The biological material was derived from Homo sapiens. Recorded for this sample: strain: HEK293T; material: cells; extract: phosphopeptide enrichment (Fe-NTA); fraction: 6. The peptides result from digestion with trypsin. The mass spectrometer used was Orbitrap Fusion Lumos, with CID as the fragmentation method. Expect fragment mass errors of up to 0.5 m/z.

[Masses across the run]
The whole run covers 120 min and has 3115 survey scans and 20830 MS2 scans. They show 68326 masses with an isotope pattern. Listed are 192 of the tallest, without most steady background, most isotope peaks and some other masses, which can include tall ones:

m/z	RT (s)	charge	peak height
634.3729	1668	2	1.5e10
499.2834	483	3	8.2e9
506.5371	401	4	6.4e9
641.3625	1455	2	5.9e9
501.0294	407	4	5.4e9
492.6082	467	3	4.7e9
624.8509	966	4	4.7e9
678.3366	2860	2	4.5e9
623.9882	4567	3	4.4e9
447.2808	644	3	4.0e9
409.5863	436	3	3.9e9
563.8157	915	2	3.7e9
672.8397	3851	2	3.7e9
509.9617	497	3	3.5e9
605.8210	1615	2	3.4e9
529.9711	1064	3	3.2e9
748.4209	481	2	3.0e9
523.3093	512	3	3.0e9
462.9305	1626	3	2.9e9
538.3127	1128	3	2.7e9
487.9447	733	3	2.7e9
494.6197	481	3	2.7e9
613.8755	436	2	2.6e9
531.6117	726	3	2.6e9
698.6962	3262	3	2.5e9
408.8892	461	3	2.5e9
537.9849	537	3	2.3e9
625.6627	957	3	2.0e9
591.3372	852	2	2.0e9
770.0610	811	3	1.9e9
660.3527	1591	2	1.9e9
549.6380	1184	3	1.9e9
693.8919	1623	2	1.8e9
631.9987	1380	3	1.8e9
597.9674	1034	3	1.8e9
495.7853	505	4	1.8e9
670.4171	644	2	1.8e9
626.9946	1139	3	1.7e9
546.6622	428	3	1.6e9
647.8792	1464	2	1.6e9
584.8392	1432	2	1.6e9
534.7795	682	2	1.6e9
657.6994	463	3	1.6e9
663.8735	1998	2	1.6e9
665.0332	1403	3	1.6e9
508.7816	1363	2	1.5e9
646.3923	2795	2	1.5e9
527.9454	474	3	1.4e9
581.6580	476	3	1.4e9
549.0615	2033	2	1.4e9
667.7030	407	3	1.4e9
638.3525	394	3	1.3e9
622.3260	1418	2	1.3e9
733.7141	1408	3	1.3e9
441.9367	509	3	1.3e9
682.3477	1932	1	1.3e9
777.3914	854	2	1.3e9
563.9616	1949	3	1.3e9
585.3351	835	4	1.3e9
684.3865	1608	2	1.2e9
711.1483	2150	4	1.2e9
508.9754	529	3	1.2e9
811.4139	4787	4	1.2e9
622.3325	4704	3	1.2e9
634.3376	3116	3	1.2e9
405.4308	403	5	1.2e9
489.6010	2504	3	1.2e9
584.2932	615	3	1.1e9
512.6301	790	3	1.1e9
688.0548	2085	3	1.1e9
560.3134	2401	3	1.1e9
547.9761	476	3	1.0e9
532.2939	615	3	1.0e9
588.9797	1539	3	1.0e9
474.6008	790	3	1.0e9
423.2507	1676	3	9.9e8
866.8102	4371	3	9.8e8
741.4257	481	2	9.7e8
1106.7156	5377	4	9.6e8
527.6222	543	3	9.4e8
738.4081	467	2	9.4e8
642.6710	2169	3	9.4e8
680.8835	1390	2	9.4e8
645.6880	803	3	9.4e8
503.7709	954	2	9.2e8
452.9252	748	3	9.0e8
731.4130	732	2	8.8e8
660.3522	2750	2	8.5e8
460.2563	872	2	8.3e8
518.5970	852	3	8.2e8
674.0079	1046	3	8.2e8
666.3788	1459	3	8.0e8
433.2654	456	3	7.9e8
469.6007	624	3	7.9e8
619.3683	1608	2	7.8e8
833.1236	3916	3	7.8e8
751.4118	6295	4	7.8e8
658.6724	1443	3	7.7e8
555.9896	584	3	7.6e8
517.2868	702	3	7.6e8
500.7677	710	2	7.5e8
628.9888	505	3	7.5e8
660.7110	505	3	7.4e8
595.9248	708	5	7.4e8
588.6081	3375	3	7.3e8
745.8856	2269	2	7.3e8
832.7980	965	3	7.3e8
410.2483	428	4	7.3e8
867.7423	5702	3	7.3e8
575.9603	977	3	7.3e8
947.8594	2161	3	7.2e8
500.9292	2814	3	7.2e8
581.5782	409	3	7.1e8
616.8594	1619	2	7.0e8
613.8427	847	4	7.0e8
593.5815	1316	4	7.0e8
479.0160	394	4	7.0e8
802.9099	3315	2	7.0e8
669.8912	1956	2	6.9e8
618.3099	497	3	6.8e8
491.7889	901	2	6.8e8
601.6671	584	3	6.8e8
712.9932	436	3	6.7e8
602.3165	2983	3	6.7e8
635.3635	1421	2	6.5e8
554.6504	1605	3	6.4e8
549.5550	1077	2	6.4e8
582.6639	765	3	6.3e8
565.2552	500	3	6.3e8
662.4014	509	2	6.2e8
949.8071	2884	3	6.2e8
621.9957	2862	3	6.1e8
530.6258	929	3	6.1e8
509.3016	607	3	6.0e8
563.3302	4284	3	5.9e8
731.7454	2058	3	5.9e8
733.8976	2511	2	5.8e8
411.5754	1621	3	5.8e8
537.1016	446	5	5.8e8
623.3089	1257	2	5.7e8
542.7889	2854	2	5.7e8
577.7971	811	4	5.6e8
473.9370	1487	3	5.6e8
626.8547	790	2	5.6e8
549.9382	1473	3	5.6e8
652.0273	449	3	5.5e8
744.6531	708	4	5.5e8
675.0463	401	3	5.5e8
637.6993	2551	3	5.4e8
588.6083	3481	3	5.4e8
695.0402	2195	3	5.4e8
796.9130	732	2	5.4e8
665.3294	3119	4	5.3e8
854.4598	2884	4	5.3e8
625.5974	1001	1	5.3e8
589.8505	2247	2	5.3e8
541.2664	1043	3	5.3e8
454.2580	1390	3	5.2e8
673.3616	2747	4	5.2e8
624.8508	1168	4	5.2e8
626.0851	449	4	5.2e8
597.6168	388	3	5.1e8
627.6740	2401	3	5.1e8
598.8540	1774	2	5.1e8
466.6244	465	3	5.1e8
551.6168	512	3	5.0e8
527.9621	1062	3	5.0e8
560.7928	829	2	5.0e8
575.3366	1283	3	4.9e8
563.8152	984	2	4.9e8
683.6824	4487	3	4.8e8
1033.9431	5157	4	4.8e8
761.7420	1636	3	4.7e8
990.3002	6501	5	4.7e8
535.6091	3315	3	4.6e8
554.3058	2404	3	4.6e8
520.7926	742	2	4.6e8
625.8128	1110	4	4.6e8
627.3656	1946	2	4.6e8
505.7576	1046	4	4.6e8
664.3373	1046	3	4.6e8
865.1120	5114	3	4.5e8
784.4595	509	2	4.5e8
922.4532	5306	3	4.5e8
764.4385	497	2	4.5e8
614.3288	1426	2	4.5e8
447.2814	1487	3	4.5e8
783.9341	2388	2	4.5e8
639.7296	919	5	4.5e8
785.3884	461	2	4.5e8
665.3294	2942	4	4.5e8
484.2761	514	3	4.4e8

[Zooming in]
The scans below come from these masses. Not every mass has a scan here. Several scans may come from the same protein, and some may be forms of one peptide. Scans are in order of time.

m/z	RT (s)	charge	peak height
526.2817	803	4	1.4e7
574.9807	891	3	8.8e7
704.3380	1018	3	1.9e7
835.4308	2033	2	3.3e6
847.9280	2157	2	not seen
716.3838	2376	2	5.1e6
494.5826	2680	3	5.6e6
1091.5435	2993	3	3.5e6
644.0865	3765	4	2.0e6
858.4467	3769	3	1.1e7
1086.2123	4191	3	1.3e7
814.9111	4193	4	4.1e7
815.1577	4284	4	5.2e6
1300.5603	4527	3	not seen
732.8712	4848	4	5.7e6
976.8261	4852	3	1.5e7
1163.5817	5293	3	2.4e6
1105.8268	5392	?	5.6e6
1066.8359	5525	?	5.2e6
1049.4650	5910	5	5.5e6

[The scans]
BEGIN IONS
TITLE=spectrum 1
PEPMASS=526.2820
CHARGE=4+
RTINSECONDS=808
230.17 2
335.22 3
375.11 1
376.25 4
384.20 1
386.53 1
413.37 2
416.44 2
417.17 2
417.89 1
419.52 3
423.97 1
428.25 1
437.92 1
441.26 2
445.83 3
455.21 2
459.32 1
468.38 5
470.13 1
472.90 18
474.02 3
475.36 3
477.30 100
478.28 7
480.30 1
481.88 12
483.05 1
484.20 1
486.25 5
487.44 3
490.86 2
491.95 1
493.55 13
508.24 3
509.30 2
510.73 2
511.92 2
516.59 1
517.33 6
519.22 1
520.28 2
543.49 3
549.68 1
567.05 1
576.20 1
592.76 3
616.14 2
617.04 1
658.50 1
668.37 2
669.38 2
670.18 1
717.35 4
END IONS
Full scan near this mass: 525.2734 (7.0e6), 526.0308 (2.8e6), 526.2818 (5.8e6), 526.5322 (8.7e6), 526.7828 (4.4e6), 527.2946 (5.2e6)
Call: unidentified

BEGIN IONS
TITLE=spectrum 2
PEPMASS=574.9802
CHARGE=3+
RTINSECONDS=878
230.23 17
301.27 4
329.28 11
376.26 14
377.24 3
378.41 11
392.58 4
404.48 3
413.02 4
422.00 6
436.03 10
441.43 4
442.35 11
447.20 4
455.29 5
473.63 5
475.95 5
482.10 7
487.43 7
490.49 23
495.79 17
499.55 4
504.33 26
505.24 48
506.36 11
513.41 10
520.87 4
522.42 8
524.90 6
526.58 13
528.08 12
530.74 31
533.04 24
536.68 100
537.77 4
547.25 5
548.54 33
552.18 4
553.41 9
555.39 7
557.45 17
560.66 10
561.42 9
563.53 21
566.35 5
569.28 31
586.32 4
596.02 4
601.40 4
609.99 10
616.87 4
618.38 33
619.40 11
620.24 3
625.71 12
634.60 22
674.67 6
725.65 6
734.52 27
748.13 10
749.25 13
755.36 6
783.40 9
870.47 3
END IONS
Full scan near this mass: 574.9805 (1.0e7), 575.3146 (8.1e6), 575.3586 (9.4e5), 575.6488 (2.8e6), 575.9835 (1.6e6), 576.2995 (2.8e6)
Call: [TMT6plex]-RSLT[Phospho]NSHLEK[TMT6plex] (about even, 50%); or [TMT6plex]-RSLTNS[Phospho]HLEK[TMT6plex] (less likely, 25%); or [TMT6plex]-RS[Phospho]LTNSHLEK[TMT6plex] (less likely, 20%)
The doubt is over which residue is modified.
Source protein: Sodium-coupled neutral amino acid symporter 1 (SLC38A1, Q9H2H9)
Peak annotations (top candidate): 376.26 (y1); 377.24 (y1 isotope); 378.41 (y4^2+); 422.00 (y5^2+); 436.03 (b6-98^2+); 441.43 (b5^2+); 455.29 (b2-18); 504.33 (b7-98^2+); 505.24 (y2); 506.36 (y2 isotope); 553.41 (b7^2+); 586.32 (b3); 609.99 (b8^2+); 618.38 (y3); 619.40 (y3 isotope); 625.71 (y8^2+ or b9-98^2+); 755.36 (y4); 783.40 (b5-98); 870.47 (b6-98)

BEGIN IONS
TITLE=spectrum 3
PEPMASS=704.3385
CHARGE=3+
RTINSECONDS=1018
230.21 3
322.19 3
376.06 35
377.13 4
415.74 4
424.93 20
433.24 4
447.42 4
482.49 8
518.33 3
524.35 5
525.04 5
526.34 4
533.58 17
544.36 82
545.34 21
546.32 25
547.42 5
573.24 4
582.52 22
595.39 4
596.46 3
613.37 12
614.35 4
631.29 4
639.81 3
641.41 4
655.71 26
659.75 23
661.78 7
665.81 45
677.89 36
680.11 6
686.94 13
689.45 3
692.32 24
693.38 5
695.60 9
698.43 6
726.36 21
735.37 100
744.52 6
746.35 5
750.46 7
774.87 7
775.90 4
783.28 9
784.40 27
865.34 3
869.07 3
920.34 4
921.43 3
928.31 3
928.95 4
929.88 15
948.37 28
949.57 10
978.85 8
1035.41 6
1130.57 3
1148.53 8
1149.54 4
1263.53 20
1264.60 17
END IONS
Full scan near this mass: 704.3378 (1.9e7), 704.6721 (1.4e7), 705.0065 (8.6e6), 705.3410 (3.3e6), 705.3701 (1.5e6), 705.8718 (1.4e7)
Call: [TMT6plex]-GSGDISSDSIDHS[Phospho]PAK[TMT6plex] (almost certain, 99%)
Source protein: Histone-lysine N-methyltransferase SUV39H2 (SUV39H2, Q9H5I1)
Peak annotations: 376.06 (y1 or y5-98^2+); 424.93 (y5^2+); 433.24 (y6-98^2+); 447.42 (y2); 526.34 (y3-18); 533.58 (y8-98^2+); 544.36 (y3); 545.34 (y3 isotope); 546.32 (b4); 547.42 (b4 isotope); 582.52 (y8^2+); 613.37 (y4-98); 614.35 (y4-98 isotope); 639.81 (y9^2+); 641.41 (b5-18); 677.89 (y11-98^2+); 692.32 (b12-18^2+ or b12-17^2+); 735.37 (b13-98^2+); 746.35 (b6); 750.46 (y5-98); 783.28 (y12^2+); 784.40 (b13^2+); 948.37 (b8); 949.57 (b8 isotope); 1035.41 (b9); 1130.57 (b10-18); 1148.53 (b10); 1149.54 (b10 isotope); 1263.53 (b11); 1264.60 (b11 isotope)

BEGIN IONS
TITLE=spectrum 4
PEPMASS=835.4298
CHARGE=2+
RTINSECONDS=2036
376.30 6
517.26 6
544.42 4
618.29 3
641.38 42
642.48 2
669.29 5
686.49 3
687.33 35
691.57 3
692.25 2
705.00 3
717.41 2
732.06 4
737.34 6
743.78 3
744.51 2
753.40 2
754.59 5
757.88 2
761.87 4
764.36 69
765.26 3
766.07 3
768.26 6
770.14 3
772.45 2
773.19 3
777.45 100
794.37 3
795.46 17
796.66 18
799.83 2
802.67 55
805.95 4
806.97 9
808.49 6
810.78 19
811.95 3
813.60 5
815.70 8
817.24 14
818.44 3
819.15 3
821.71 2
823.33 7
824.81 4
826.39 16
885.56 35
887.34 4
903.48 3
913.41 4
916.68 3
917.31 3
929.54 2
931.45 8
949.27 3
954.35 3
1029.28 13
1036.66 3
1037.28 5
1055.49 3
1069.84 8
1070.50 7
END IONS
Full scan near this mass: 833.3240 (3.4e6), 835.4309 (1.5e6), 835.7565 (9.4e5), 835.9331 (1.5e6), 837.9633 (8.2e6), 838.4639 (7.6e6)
Call: [TMT6plex]-ASETS[Phospho]PFPPAK[TMT6plex] (almost certain, 98%)
Source protein: Protein CUSTOS (CUSTOS, Q96C57)
Peak annotations: 376.30 (y1); 517.26 (b3); 544.42 (y3); 618.29 (b4); 641.38 (y4); 642.48 (y4 isotope); 687.33 (b5-98); 826.39 (precursor-18^2+); 885.56 (y6); 931.45 (b7-98); 1029.28 (b7); 1055.49 (y8-98)

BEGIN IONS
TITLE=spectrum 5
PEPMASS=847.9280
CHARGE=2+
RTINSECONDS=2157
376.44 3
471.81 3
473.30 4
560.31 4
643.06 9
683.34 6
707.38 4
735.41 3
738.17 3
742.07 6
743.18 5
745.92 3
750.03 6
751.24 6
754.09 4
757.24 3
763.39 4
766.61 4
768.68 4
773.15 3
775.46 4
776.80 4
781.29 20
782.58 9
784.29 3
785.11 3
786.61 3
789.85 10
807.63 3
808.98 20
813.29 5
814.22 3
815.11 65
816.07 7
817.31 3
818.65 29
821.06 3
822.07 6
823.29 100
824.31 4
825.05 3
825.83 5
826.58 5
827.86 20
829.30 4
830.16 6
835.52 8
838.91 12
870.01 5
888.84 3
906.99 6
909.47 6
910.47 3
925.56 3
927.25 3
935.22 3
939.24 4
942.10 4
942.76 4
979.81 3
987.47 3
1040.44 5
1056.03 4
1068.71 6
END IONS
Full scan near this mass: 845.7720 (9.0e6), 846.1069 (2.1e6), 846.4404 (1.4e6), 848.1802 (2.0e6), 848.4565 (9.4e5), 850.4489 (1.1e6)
Call: no confident match

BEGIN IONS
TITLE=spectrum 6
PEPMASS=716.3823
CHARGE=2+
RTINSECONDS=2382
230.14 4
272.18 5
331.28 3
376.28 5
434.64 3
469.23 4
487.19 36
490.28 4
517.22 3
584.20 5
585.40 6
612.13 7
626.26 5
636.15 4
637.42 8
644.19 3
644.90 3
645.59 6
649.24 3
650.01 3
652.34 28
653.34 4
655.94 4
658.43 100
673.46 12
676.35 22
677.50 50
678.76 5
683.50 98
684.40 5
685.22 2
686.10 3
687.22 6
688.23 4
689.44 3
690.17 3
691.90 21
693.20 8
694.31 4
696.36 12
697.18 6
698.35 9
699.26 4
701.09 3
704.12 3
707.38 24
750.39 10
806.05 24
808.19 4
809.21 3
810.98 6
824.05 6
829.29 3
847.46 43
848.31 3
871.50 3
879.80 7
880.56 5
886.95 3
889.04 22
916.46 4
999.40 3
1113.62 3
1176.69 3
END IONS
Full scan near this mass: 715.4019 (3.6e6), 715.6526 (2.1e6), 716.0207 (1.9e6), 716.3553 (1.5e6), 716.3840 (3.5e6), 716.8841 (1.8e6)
Call: [TMT6plex]-TSS[Phospho]PLFNK[TMT6plex] (more likely than not, 80%); or [TMT6plex]-TS[Phospho]SPLFNK[TMT6plex] (less likely, 20%)
The doubt is over which residue is modified.
Source protein: Uncharacterized protein KIAA1671 (KIAA1671, Q9BY89)
Peak annotations (top candidate): 331.28 (b1); 376.28 (y1); 487.19 (b3-98); 490.28 (y2); 584.20 (b4-98); 585.40 (b3); 637.42 (y3); 707.38 (precursor-18^2+); 750.39 (y4); 847.46 (y5); 848.31 (y5 isotope); 916.46 (y6-98)

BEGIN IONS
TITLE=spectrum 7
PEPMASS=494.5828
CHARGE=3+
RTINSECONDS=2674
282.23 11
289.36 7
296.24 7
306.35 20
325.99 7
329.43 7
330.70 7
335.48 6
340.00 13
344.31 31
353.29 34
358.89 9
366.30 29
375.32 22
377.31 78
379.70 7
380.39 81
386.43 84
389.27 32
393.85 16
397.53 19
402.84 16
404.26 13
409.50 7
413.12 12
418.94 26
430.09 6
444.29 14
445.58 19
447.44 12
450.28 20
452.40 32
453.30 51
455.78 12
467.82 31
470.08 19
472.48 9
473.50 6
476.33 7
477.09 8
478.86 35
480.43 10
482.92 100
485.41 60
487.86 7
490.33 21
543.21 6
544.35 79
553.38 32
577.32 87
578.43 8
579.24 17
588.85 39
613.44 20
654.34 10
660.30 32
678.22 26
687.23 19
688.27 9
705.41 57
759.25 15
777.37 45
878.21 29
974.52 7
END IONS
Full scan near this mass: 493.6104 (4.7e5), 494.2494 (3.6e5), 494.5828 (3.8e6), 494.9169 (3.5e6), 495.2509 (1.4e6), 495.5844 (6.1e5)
Call: [TMT6plex]-S[Phospho]PPSVQSLAMR (almost certain, 99%)
Source protein: Histone-lysine N-methyltransferase EHMT2 (EHMT2, Q96KQ7)
Peak annotations: 289.36 (y5^2+); 353.29 (y6^2+); 377.31 (y3); 380.39 (b5-18^2+); 389.27 (b5^2+); 393.85 (y7-18^2+); 402.84 (y7^2+); 404.26 (b6-98^2+); 444.29 (b6-18^2+); 453.30 (b6^2+); 476.33 (b2-18); 487.86 (b7-18^2+); 490.33 (y4); 543.21 (y10^2+); 544.35 (b8-18^2+); 553.38 (b8^2+); 577.32 (y5); 578.43 (y5 isotope); 588.85 (b9^2+); 654.34 (b10^2+); 660.30 (b4-18); 678.22 (b4); 705.41 (y6); 777.37 (b5); 974.52 (b7-18)

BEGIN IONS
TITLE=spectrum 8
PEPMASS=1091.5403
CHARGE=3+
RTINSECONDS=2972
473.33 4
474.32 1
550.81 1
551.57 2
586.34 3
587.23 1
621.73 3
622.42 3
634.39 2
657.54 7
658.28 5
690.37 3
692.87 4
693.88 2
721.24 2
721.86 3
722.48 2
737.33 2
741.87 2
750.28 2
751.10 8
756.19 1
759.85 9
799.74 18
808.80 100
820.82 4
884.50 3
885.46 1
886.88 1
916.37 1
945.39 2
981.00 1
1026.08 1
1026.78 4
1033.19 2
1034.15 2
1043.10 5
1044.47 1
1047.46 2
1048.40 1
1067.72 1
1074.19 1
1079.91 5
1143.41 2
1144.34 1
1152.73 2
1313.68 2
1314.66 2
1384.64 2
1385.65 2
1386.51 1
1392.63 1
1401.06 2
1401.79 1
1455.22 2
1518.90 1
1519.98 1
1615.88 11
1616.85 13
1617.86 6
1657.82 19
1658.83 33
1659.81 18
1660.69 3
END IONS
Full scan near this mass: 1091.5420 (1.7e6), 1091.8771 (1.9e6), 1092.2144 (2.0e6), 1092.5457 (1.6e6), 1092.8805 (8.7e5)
Call: [TMT6plex]-LLSM[Oxidation]PGAQGAAAAGSEPPPATTS[Phospho]PEGQPK[TMT6plex] (more likely than not, 75%); or [TMT6plex]-LLSM[Oxidation]PGAQGAAAAGSEPPPATT[Phospho]SPEGQPK[TMT6plex] (less likely, 10%)
The doubt is over which residue is modified.
Source protein: Histone-lysine N-methyltransferase EHMT2 (EHMT2, Q96KQ7)
Peak annotations (top candidate): 473.33 (y2); 474.32 (y2 isotope); 586.34 (b10^2+); 658.28 (y4); 690.37 (b4); 692.87 (b13^2+); 721.86 (b14^2+); 759.85 (y12^2+ or y13-98^2+); 808.80 (y13^2+); 884.50 (y6); 885.46 (y6 isotope); 1615.88 (y13); 1616.85 (y13 isotope); 1657.82 (b16)

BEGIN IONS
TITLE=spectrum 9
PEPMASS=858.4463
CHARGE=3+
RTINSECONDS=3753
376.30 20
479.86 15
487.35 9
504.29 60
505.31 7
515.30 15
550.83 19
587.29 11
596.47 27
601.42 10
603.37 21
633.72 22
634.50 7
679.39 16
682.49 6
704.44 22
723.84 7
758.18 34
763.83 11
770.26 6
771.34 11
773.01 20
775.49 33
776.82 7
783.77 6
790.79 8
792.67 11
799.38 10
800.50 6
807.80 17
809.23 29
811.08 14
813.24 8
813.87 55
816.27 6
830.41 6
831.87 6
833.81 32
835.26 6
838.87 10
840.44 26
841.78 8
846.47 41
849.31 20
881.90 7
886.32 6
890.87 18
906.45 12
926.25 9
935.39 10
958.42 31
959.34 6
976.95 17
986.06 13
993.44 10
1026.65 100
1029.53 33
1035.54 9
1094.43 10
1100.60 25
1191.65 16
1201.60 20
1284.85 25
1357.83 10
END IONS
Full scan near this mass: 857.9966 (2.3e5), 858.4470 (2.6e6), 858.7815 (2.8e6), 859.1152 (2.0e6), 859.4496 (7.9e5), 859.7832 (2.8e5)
Call: [TMT6plex]-VASVDSAVAATT[Phospho]PTSMATVQK[TMT6plex] (highly likely, 95%)
Source protein: Protein CUSTOS (CUSTOS, Q96C57)
Peak annotations: 376.30 (y1); 479.86 (b8^2+); 487.35 (b3); 504.29 (y2); 505.31 (y2 isotope); 550.83 (b10^2+); 596.47 (y9^2+); 601.42 (b11^2+); 603.37 (y3); 704.44 (y4); 723.84 (y12-98^2+); 763.83 (y12-18^2+); 773.01 (y12^2+); 775.49 (y5); 790.79 (b14^2+); 799.38 (y13-18^2+); 886.32 (b17-98^2+); 890.87 (b16-18^2+); 906.45 (y6); 935.39 (b17^2+); 958.42 (b8); 959.34 (b8 isotope); 976.95 (b18-18^2+); 993.44 (y7); 1026.65 (b19-18^2+); 1029.53 (b9); 1094.43 (y8); 1100.60 (b10); 1191.65 (y9); 1201.60 (b11)

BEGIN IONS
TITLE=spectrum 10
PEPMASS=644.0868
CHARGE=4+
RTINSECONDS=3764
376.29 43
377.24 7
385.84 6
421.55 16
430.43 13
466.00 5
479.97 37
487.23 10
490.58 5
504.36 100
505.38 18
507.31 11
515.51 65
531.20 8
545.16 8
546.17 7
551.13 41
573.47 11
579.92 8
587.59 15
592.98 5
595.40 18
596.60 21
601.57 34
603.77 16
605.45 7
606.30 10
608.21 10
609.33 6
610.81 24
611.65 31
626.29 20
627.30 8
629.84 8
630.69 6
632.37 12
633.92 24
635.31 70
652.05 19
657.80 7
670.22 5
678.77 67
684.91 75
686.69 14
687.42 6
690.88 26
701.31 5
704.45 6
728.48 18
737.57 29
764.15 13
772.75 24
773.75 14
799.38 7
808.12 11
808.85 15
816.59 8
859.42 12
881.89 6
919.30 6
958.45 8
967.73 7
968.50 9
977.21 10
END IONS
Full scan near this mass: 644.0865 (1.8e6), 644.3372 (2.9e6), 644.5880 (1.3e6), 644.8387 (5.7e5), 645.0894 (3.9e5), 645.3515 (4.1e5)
Call: [TMT6plex]-VASVDSAVAATTPTS[Phospho]MATVQK[TMT6plex] (about even, 50%); or [TMT6plex]-VASVDSAVAATT[Phospho]PTSMATVQK[TMT6plex] (less likely, 25%); or [TMT6plex]-VASVDSAVAATTPT[Phospho]SMATVQK[TMT6plex] (less likely, 20%)
The doubt is over which residue is modified.
Source protein: Protein CUSTOS (CUSTOS, Q96C57)
Peak annotations (top candidate): 376.29 (y1); 377.24 (y1 isotope); 479.97 (b8^2+); 487.23 (b3); 504.36 (y2); 505.38 (y2 isotope); 515.51 (b9^2+); 551.13 (b10^2+); 601.57 (b11^2+); 652.05 (b12^2+); 701.31 (b5); 704.45 (y4); 737.57 (y11^2+); 808.85 (y13^2+ or y14-98^2+); 859.42 (b7); 958.45 (b8); 977.21 (b18-18^2+)

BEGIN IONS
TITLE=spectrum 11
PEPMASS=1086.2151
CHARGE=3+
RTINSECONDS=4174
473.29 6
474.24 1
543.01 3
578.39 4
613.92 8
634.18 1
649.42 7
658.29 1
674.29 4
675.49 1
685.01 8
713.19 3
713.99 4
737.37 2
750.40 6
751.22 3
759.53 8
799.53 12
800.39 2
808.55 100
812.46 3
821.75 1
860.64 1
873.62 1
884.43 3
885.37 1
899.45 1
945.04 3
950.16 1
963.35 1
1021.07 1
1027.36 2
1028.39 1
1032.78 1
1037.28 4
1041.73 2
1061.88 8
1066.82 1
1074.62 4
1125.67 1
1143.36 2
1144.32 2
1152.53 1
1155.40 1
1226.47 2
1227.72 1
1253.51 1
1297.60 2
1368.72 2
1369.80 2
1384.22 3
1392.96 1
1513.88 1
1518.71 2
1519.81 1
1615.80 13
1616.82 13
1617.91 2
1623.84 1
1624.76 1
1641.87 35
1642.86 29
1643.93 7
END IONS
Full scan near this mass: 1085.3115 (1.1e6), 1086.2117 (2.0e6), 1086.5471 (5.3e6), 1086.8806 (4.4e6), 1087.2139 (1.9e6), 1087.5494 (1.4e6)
Call: [TMT6plex]-LLSMPGAQGAAAAGSEPPPATTS[Phospho]PEGQPK[TMT6plex] (more likely than not, 80%); or [TMT6plex]-LLSMPGAQGAAAAGSEPPPATT[Phospho]SPEGQPK[TMT6plex] (less likely, 15%)
The doubt is over which residue is modified.
Source protein: Histone-lysine N-methyltransferase EHMT2 (EHMT2, Q96KQ7)
Peak annotations (top candidate): 473.29 (y2); 474.24 (y2 isotope); 613.92 (y10-98^2+ or b11^2+); 649.42 (b12^2+); 674.29 (b4); 685.01 (b13^2+); 713.19 (b14^2+); 759.53 (y13-98^2+); 799.53 (y13-18^2+); 808.55 (y13^2+); 812.46 (b16-18^2+); 884.43 (y6); 885.37 (y6 isotope); 945.04 (y16^2+); 1297.60 (b12); 1368.72 (b13); 1369.80 (b13 isotope); 1615.80 (y13); 1616.82 (y13 isotope); 1641.87 (b16); 1642.86 (b16 isotope)

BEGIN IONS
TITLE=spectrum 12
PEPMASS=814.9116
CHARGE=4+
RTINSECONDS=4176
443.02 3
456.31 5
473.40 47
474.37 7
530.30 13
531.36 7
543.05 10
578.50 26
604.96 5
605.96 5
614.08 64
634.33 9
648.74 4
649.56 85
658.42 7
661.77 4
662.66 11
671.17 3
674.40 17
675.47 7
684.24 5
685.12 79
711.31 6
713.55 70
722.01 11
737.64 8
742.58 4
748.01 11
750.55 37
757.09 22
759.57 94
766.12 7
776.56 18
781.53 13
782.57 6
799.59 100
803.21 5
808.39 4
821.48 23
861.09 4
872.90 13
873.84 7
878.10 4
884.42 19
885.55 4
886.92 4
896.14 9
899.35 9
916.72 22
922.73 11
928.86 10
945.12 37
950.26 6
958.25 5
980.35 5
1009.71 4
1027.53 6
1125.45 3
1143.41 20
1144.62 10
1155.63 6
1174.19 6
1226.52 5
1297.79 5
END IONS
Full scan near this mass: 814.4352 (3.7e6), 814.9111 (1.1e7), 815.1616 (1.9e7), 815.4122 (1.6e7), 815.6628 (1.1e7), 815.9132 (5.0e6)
Call: [TMT6plex]-LLSMPGAQGAAAAGSEPPPATTS[Phospho]PEGQPK[TMT6plex] (about even, 60%); or [TMT6plex]-LLSMPGAQGAAAAGSEPPPAT[Phospho]TSPEGQPK[TMT6plex] (less likely, 20%); or [TMT6plex]-LLSMPGAQGAAAAGSEPPPATT[Phospho]SPEGQPK[TMT6plex] (less likely, 15%)
The doubt is over which residue is modified.
Source protein: Histone-lysine N-methyltransferase EHMT2 (EHMT2, Q96KQ7)
Peak annotations (top candidate): 473.40 (y2); 474.37 (y2 isotope); 543.05 (b9^2+ or b3); 578.50 (y9-98^2+ or b10^2+); 614.08 (y10-98^2+ or b11^2+); 649.56 (b12^2+); 658.42 (y4); 662.66 (y11-98^2+ or y10^2+); 674.40 (b4); 675.47 (b4 isotope); 685.12 (b13^2+); 713.55 (b14^2+); 748.01 (b15-18^2+); 757.09 (b15^2+); 759.57 (y13-98^2+); 808.39 (y13^2+); 821.48 (b16^2+); 872.90 (y14^2+); 884.42 (y6); 885.55 (y6 isotope); 896.14 (y16-98^2+); 899.35 (b7); 916.72 (y15^2+); 945.12 (y16^2+); 980.35 (y17^2+); 1027.53 (b8); 1297.79 (b12)

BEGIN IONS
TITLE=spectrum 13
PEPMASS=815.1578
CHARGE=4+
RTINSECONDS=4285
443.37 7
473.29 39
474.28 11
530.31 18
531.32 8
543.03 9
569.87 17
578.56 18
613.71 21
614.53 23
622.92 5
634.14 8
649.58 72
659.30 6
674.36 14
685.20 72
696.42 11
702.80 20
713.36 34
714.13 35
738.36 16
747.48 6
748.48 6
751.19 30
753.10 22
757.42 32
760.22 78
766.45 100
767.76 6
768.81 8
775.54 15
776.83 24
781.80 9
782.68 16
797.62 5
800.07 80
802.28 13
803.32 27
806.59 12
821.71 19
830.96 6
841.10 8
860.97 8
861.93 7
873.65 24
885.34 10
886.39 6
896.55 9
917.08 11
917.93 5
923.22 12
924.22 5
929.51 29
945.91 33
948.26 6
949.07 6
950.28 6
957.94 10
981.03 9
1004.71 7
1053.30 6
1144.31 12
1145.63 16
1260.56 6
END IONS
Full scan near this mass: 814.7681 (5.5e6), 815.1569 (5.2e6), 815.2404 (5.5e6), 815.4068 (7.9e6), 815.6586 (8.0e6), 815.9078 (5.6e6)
Call: [TMT6plex]-LLSMPGAQGAAAAGSEPPPATT[Phospho]SPEGQ[Deamidated]PK[TMT6plex] (about even, 60%)
Source protein: Histone-lysine N-methyltransferase EHMT2 (EHMT2, Q96KQ7), if the peptide is right
Peak annotations: 443.37 (y6^2+); 473.29 (y2); 474.28 (y2 isotope); 649.58 (b12^2+); 659.30 (y4); 674.36 (b4); 713.36 (b14^2+); 760.22 (y13-98^2+ or y12^2+); 821.71 (b16^2+); 860.97 (b17-18^2+); 873.65 (y14^2+); 885.34 (y6); 886.39 (y6 isotope); 896.55 (y16-98^2+); 917.08 (y15^2+); 945.91 (y16^2+); 981.03 (y17^2+); 1053.30 (b21^2+)

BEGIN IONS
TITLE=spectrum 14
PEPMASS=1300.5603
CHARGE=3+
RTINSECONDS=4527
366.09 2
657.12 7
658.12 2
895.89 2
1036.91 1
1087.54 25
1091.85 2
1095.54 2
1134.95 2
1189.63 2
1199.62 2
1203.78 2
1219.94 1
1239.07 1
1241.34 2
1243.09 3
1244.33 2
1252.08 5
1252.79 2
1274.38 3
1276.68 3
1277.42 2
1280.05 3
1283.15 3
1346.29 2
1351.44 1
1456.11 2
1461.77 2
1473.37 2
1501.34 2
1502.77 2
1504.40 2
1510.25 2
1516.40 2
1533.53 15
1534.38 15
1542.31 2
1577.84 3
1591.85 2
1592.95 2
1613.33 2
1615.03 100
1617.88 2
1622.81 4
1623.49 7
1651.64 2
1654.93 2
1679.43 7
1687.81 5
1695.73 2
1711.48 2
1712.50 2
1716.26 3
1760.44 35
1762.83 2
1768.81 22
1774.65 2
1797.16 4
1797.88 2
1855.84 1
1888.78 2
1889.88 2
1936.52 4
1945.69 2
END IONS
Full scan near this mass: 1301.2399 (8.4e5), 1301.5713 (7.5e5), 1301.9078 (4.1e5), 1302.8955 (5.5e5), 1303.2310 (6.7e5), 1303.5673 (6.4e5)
Call: unknown

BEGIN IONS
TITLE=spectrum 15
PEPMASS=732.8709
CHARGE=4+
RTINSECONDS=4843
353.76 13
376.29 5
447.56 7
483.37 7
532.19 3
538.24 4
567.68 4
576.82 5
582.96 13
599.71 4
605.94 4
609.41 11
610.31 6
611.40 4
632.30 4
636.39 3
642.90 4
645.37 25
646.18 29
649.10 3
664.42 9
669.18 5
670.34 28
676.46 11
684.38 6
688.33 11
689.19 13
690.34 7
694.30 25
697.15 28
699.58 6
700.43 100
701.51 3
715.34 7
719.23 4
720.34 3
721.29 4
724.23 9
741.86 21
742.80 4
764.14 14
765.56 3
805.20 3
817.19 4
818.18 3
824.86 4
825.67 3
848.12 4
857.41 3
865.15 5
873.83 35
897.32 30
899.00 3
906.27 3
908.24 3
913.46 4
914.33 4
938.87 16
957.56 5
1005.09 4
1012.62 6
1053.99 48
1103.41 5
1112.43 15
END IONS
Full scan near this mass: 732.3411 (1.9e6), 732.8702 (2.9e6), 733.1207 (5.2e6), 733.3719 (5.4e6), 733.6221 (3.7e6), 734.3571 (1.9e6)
Call: [TMT6plex]-VNVTVDYIRPAS[Phospho]PATETVPAFSER (highly likely, 95%)
Source protein: Staphylococcal nuclease domain-containing protein 1 (SND1, Q7KZF4)
Peak annotations: 353.76 (y6^2+); 538.24 (y4); 609.41 (y5); 645.37 (b9^2+); 688.33 (y6-18); 689.19 (y6-17); 690.34 (y6-17 isotope); 694.30 (b10^2+); 764.14 (b12-98^2+); 848.12 (b14-98^2+); 857.41 (b6); 897.32 (b14^2+); 938.87 (b15-18^2+ or b15-17^2+); 1053.99 (b17-18^2+ or b17-17^2+); 1112.43 (b18^2+)

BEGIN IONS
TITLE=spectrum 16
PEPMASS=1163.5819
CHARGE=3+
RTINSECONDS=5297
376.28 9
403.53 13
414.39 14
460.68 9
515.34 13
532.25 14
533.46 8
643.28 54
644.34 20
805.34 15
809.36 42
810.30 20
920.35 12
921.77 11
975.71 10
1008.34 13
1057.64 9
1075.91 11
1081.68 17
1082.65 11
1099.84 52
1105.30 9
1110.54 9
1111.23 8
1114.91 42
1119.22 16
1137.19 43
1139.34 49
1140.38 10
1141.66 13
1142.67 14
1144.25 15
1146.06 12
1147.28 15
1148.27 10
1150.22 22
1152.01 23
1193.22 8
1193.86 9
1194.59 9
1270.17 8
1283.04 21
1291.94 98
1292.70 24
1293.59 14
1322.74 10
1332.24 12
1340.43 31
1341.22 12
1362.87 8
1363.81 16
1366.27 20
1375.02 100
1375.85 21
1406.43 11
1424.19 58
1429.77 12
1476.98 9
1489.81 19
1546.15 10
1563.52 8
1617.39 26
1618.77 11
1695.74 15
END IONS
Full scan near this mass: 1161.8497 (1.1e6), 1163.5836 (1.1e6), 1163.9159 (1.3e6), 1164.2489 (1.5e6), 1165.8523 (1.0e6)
Call: [TMT6plex]-ALTQPSPVST[Phospho]PSSVQFFLQEDDSADRK[TMT6plex] (less likely, 35%); or [TMT6plex]-ALTQPS[Phospho]PVSTPSSVQFFLQEDDSADRK[TMT6plex] (less likely, 20%); or [TMT6plex]-ALTQPSPVSTPS[Phospho]SVQFFLQEDDSADRK[TMT6plex] (less likely, 15%); or [TMT6plex]-ALTQPSPVSTPSS[Phospho]VQFFLQEDDSADRK[TMT6plex] (less likely, 15%)
The doubt is over which residue is modified.
Source protein: Anion exchange protein 2 (SLC4A2, P04920)
Peak annotations (top candidate): 376.28 (y1); 403.53 (y5^2+); 414.39 (b2); 515.34 (b3); 532.25 (y2); 643.28 (y14^3+ or b4); 805.34 (y5); 920.35 (b16-98^2+ or y6); 1099.84 (y17^2+); 1110.54 (b9); 1193.86 (b10-98); 1283.04 (y20^2+ or y21-98^2+); 1291.94 (b10); 1375.02 (y22^2+ or y23-98^2+)

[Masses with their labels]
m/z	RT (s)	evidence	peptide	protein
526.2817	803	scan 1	not assigned	-
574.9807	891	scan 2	[TMT6plex]-RSLT[Phospho]NSHLEK[TMT6plex] (site uncertain)	SLC38A1
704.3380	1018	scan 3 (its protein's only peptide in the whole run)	[TMT6plex]-GSGDISSDSIDHS[Phospho]PAK[TMT6plex]	SUV39H2 (rests on one peptide)
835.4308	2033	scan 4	[TMT6plex]-ASETS[Phospho]PFPPAK[TMT6plex]	CUSTOS
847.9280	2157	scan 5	not assigned	-
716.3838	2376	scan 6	[TMT6plex]-TSS[Phospho]PLFNK[TMT6plex] (site uncertain)	KIAA1671
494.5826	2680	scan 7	[TMT6plex]-S[Phospho]PPSVQSLAMR	EHMT2
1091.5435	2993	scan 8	[TMT6plex]-LLSM[Oxidation]PGAQGAAAAGSEPPPATTS[Phospho]PEGQPK[TMT6plex] (site uncertain)	EHMT2
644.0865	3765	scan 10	[TMT6plex]-VASVDSAVAATTPTS[Phospho]MATVQK[TMT6plex] (site uncertain)	CUSTOS
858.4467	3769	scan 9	[TMT6plex]-VASVDSAVAATT[Phospho]PTSMATVQK[TMT6plex]	CUSTOS
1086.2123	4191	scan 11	[TMT6plex]-LLSMPGAQGAAAAGSEPPPATTS[Phospho]PEGQPK[TMT6plex] (site uncertain)	EHMT2
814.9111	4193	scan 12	[TMT6plex]-LLSMPGAQGAAAAGSEPPPATTS[Phospho]PEGQPK[TMT6plex] (site uncertain)	EHMT2
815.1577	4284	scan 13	[TMT6plex]-LLSMPGAQGAAAAGSEPPPATT[Phospho]SPEGQ[Deamidated]PK[TMT6plex] (uncertain)	EHMT2, if the peptide is right
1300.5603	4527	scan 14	not assigned	-
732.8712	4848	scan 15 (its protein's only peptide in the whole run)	[TMT6plex]-VNVTVDYIRPAS[Phospho]PATETVPAFSER	SND1 (rests on one peptide)
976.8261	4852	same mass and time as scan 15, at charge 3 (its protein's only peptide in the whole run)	[TMT6plex]-VNVTVDYIRPAS[Phospho]PATETVPAFSER	SND1 (rests on one peptide)
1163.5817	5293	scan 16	[TMT6plex]-ALTQPSPVST[Phospho]PSSVQFFLQEDDSADRK[TMT6plex] (site uncertain)	SLC4A2
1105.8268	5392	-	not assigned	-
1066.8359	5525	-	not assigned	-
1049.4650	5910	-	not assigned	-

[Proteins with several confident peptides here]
- Scans 4, 9 and 10: 2 peptides of Protein CUSTOS (CUSTOS, Q96C57). These scans cover residues 200-220 and 244-254 of its 262 residues.
- Scans 7, 8, 11 and 12: 2 peptides of Histone-lysine N-methyltransferase EHMT2 (EHMT2, Q96KQ7). These scans cover residues 140-179 of its 1210 residues. Scan 13 may belong here too.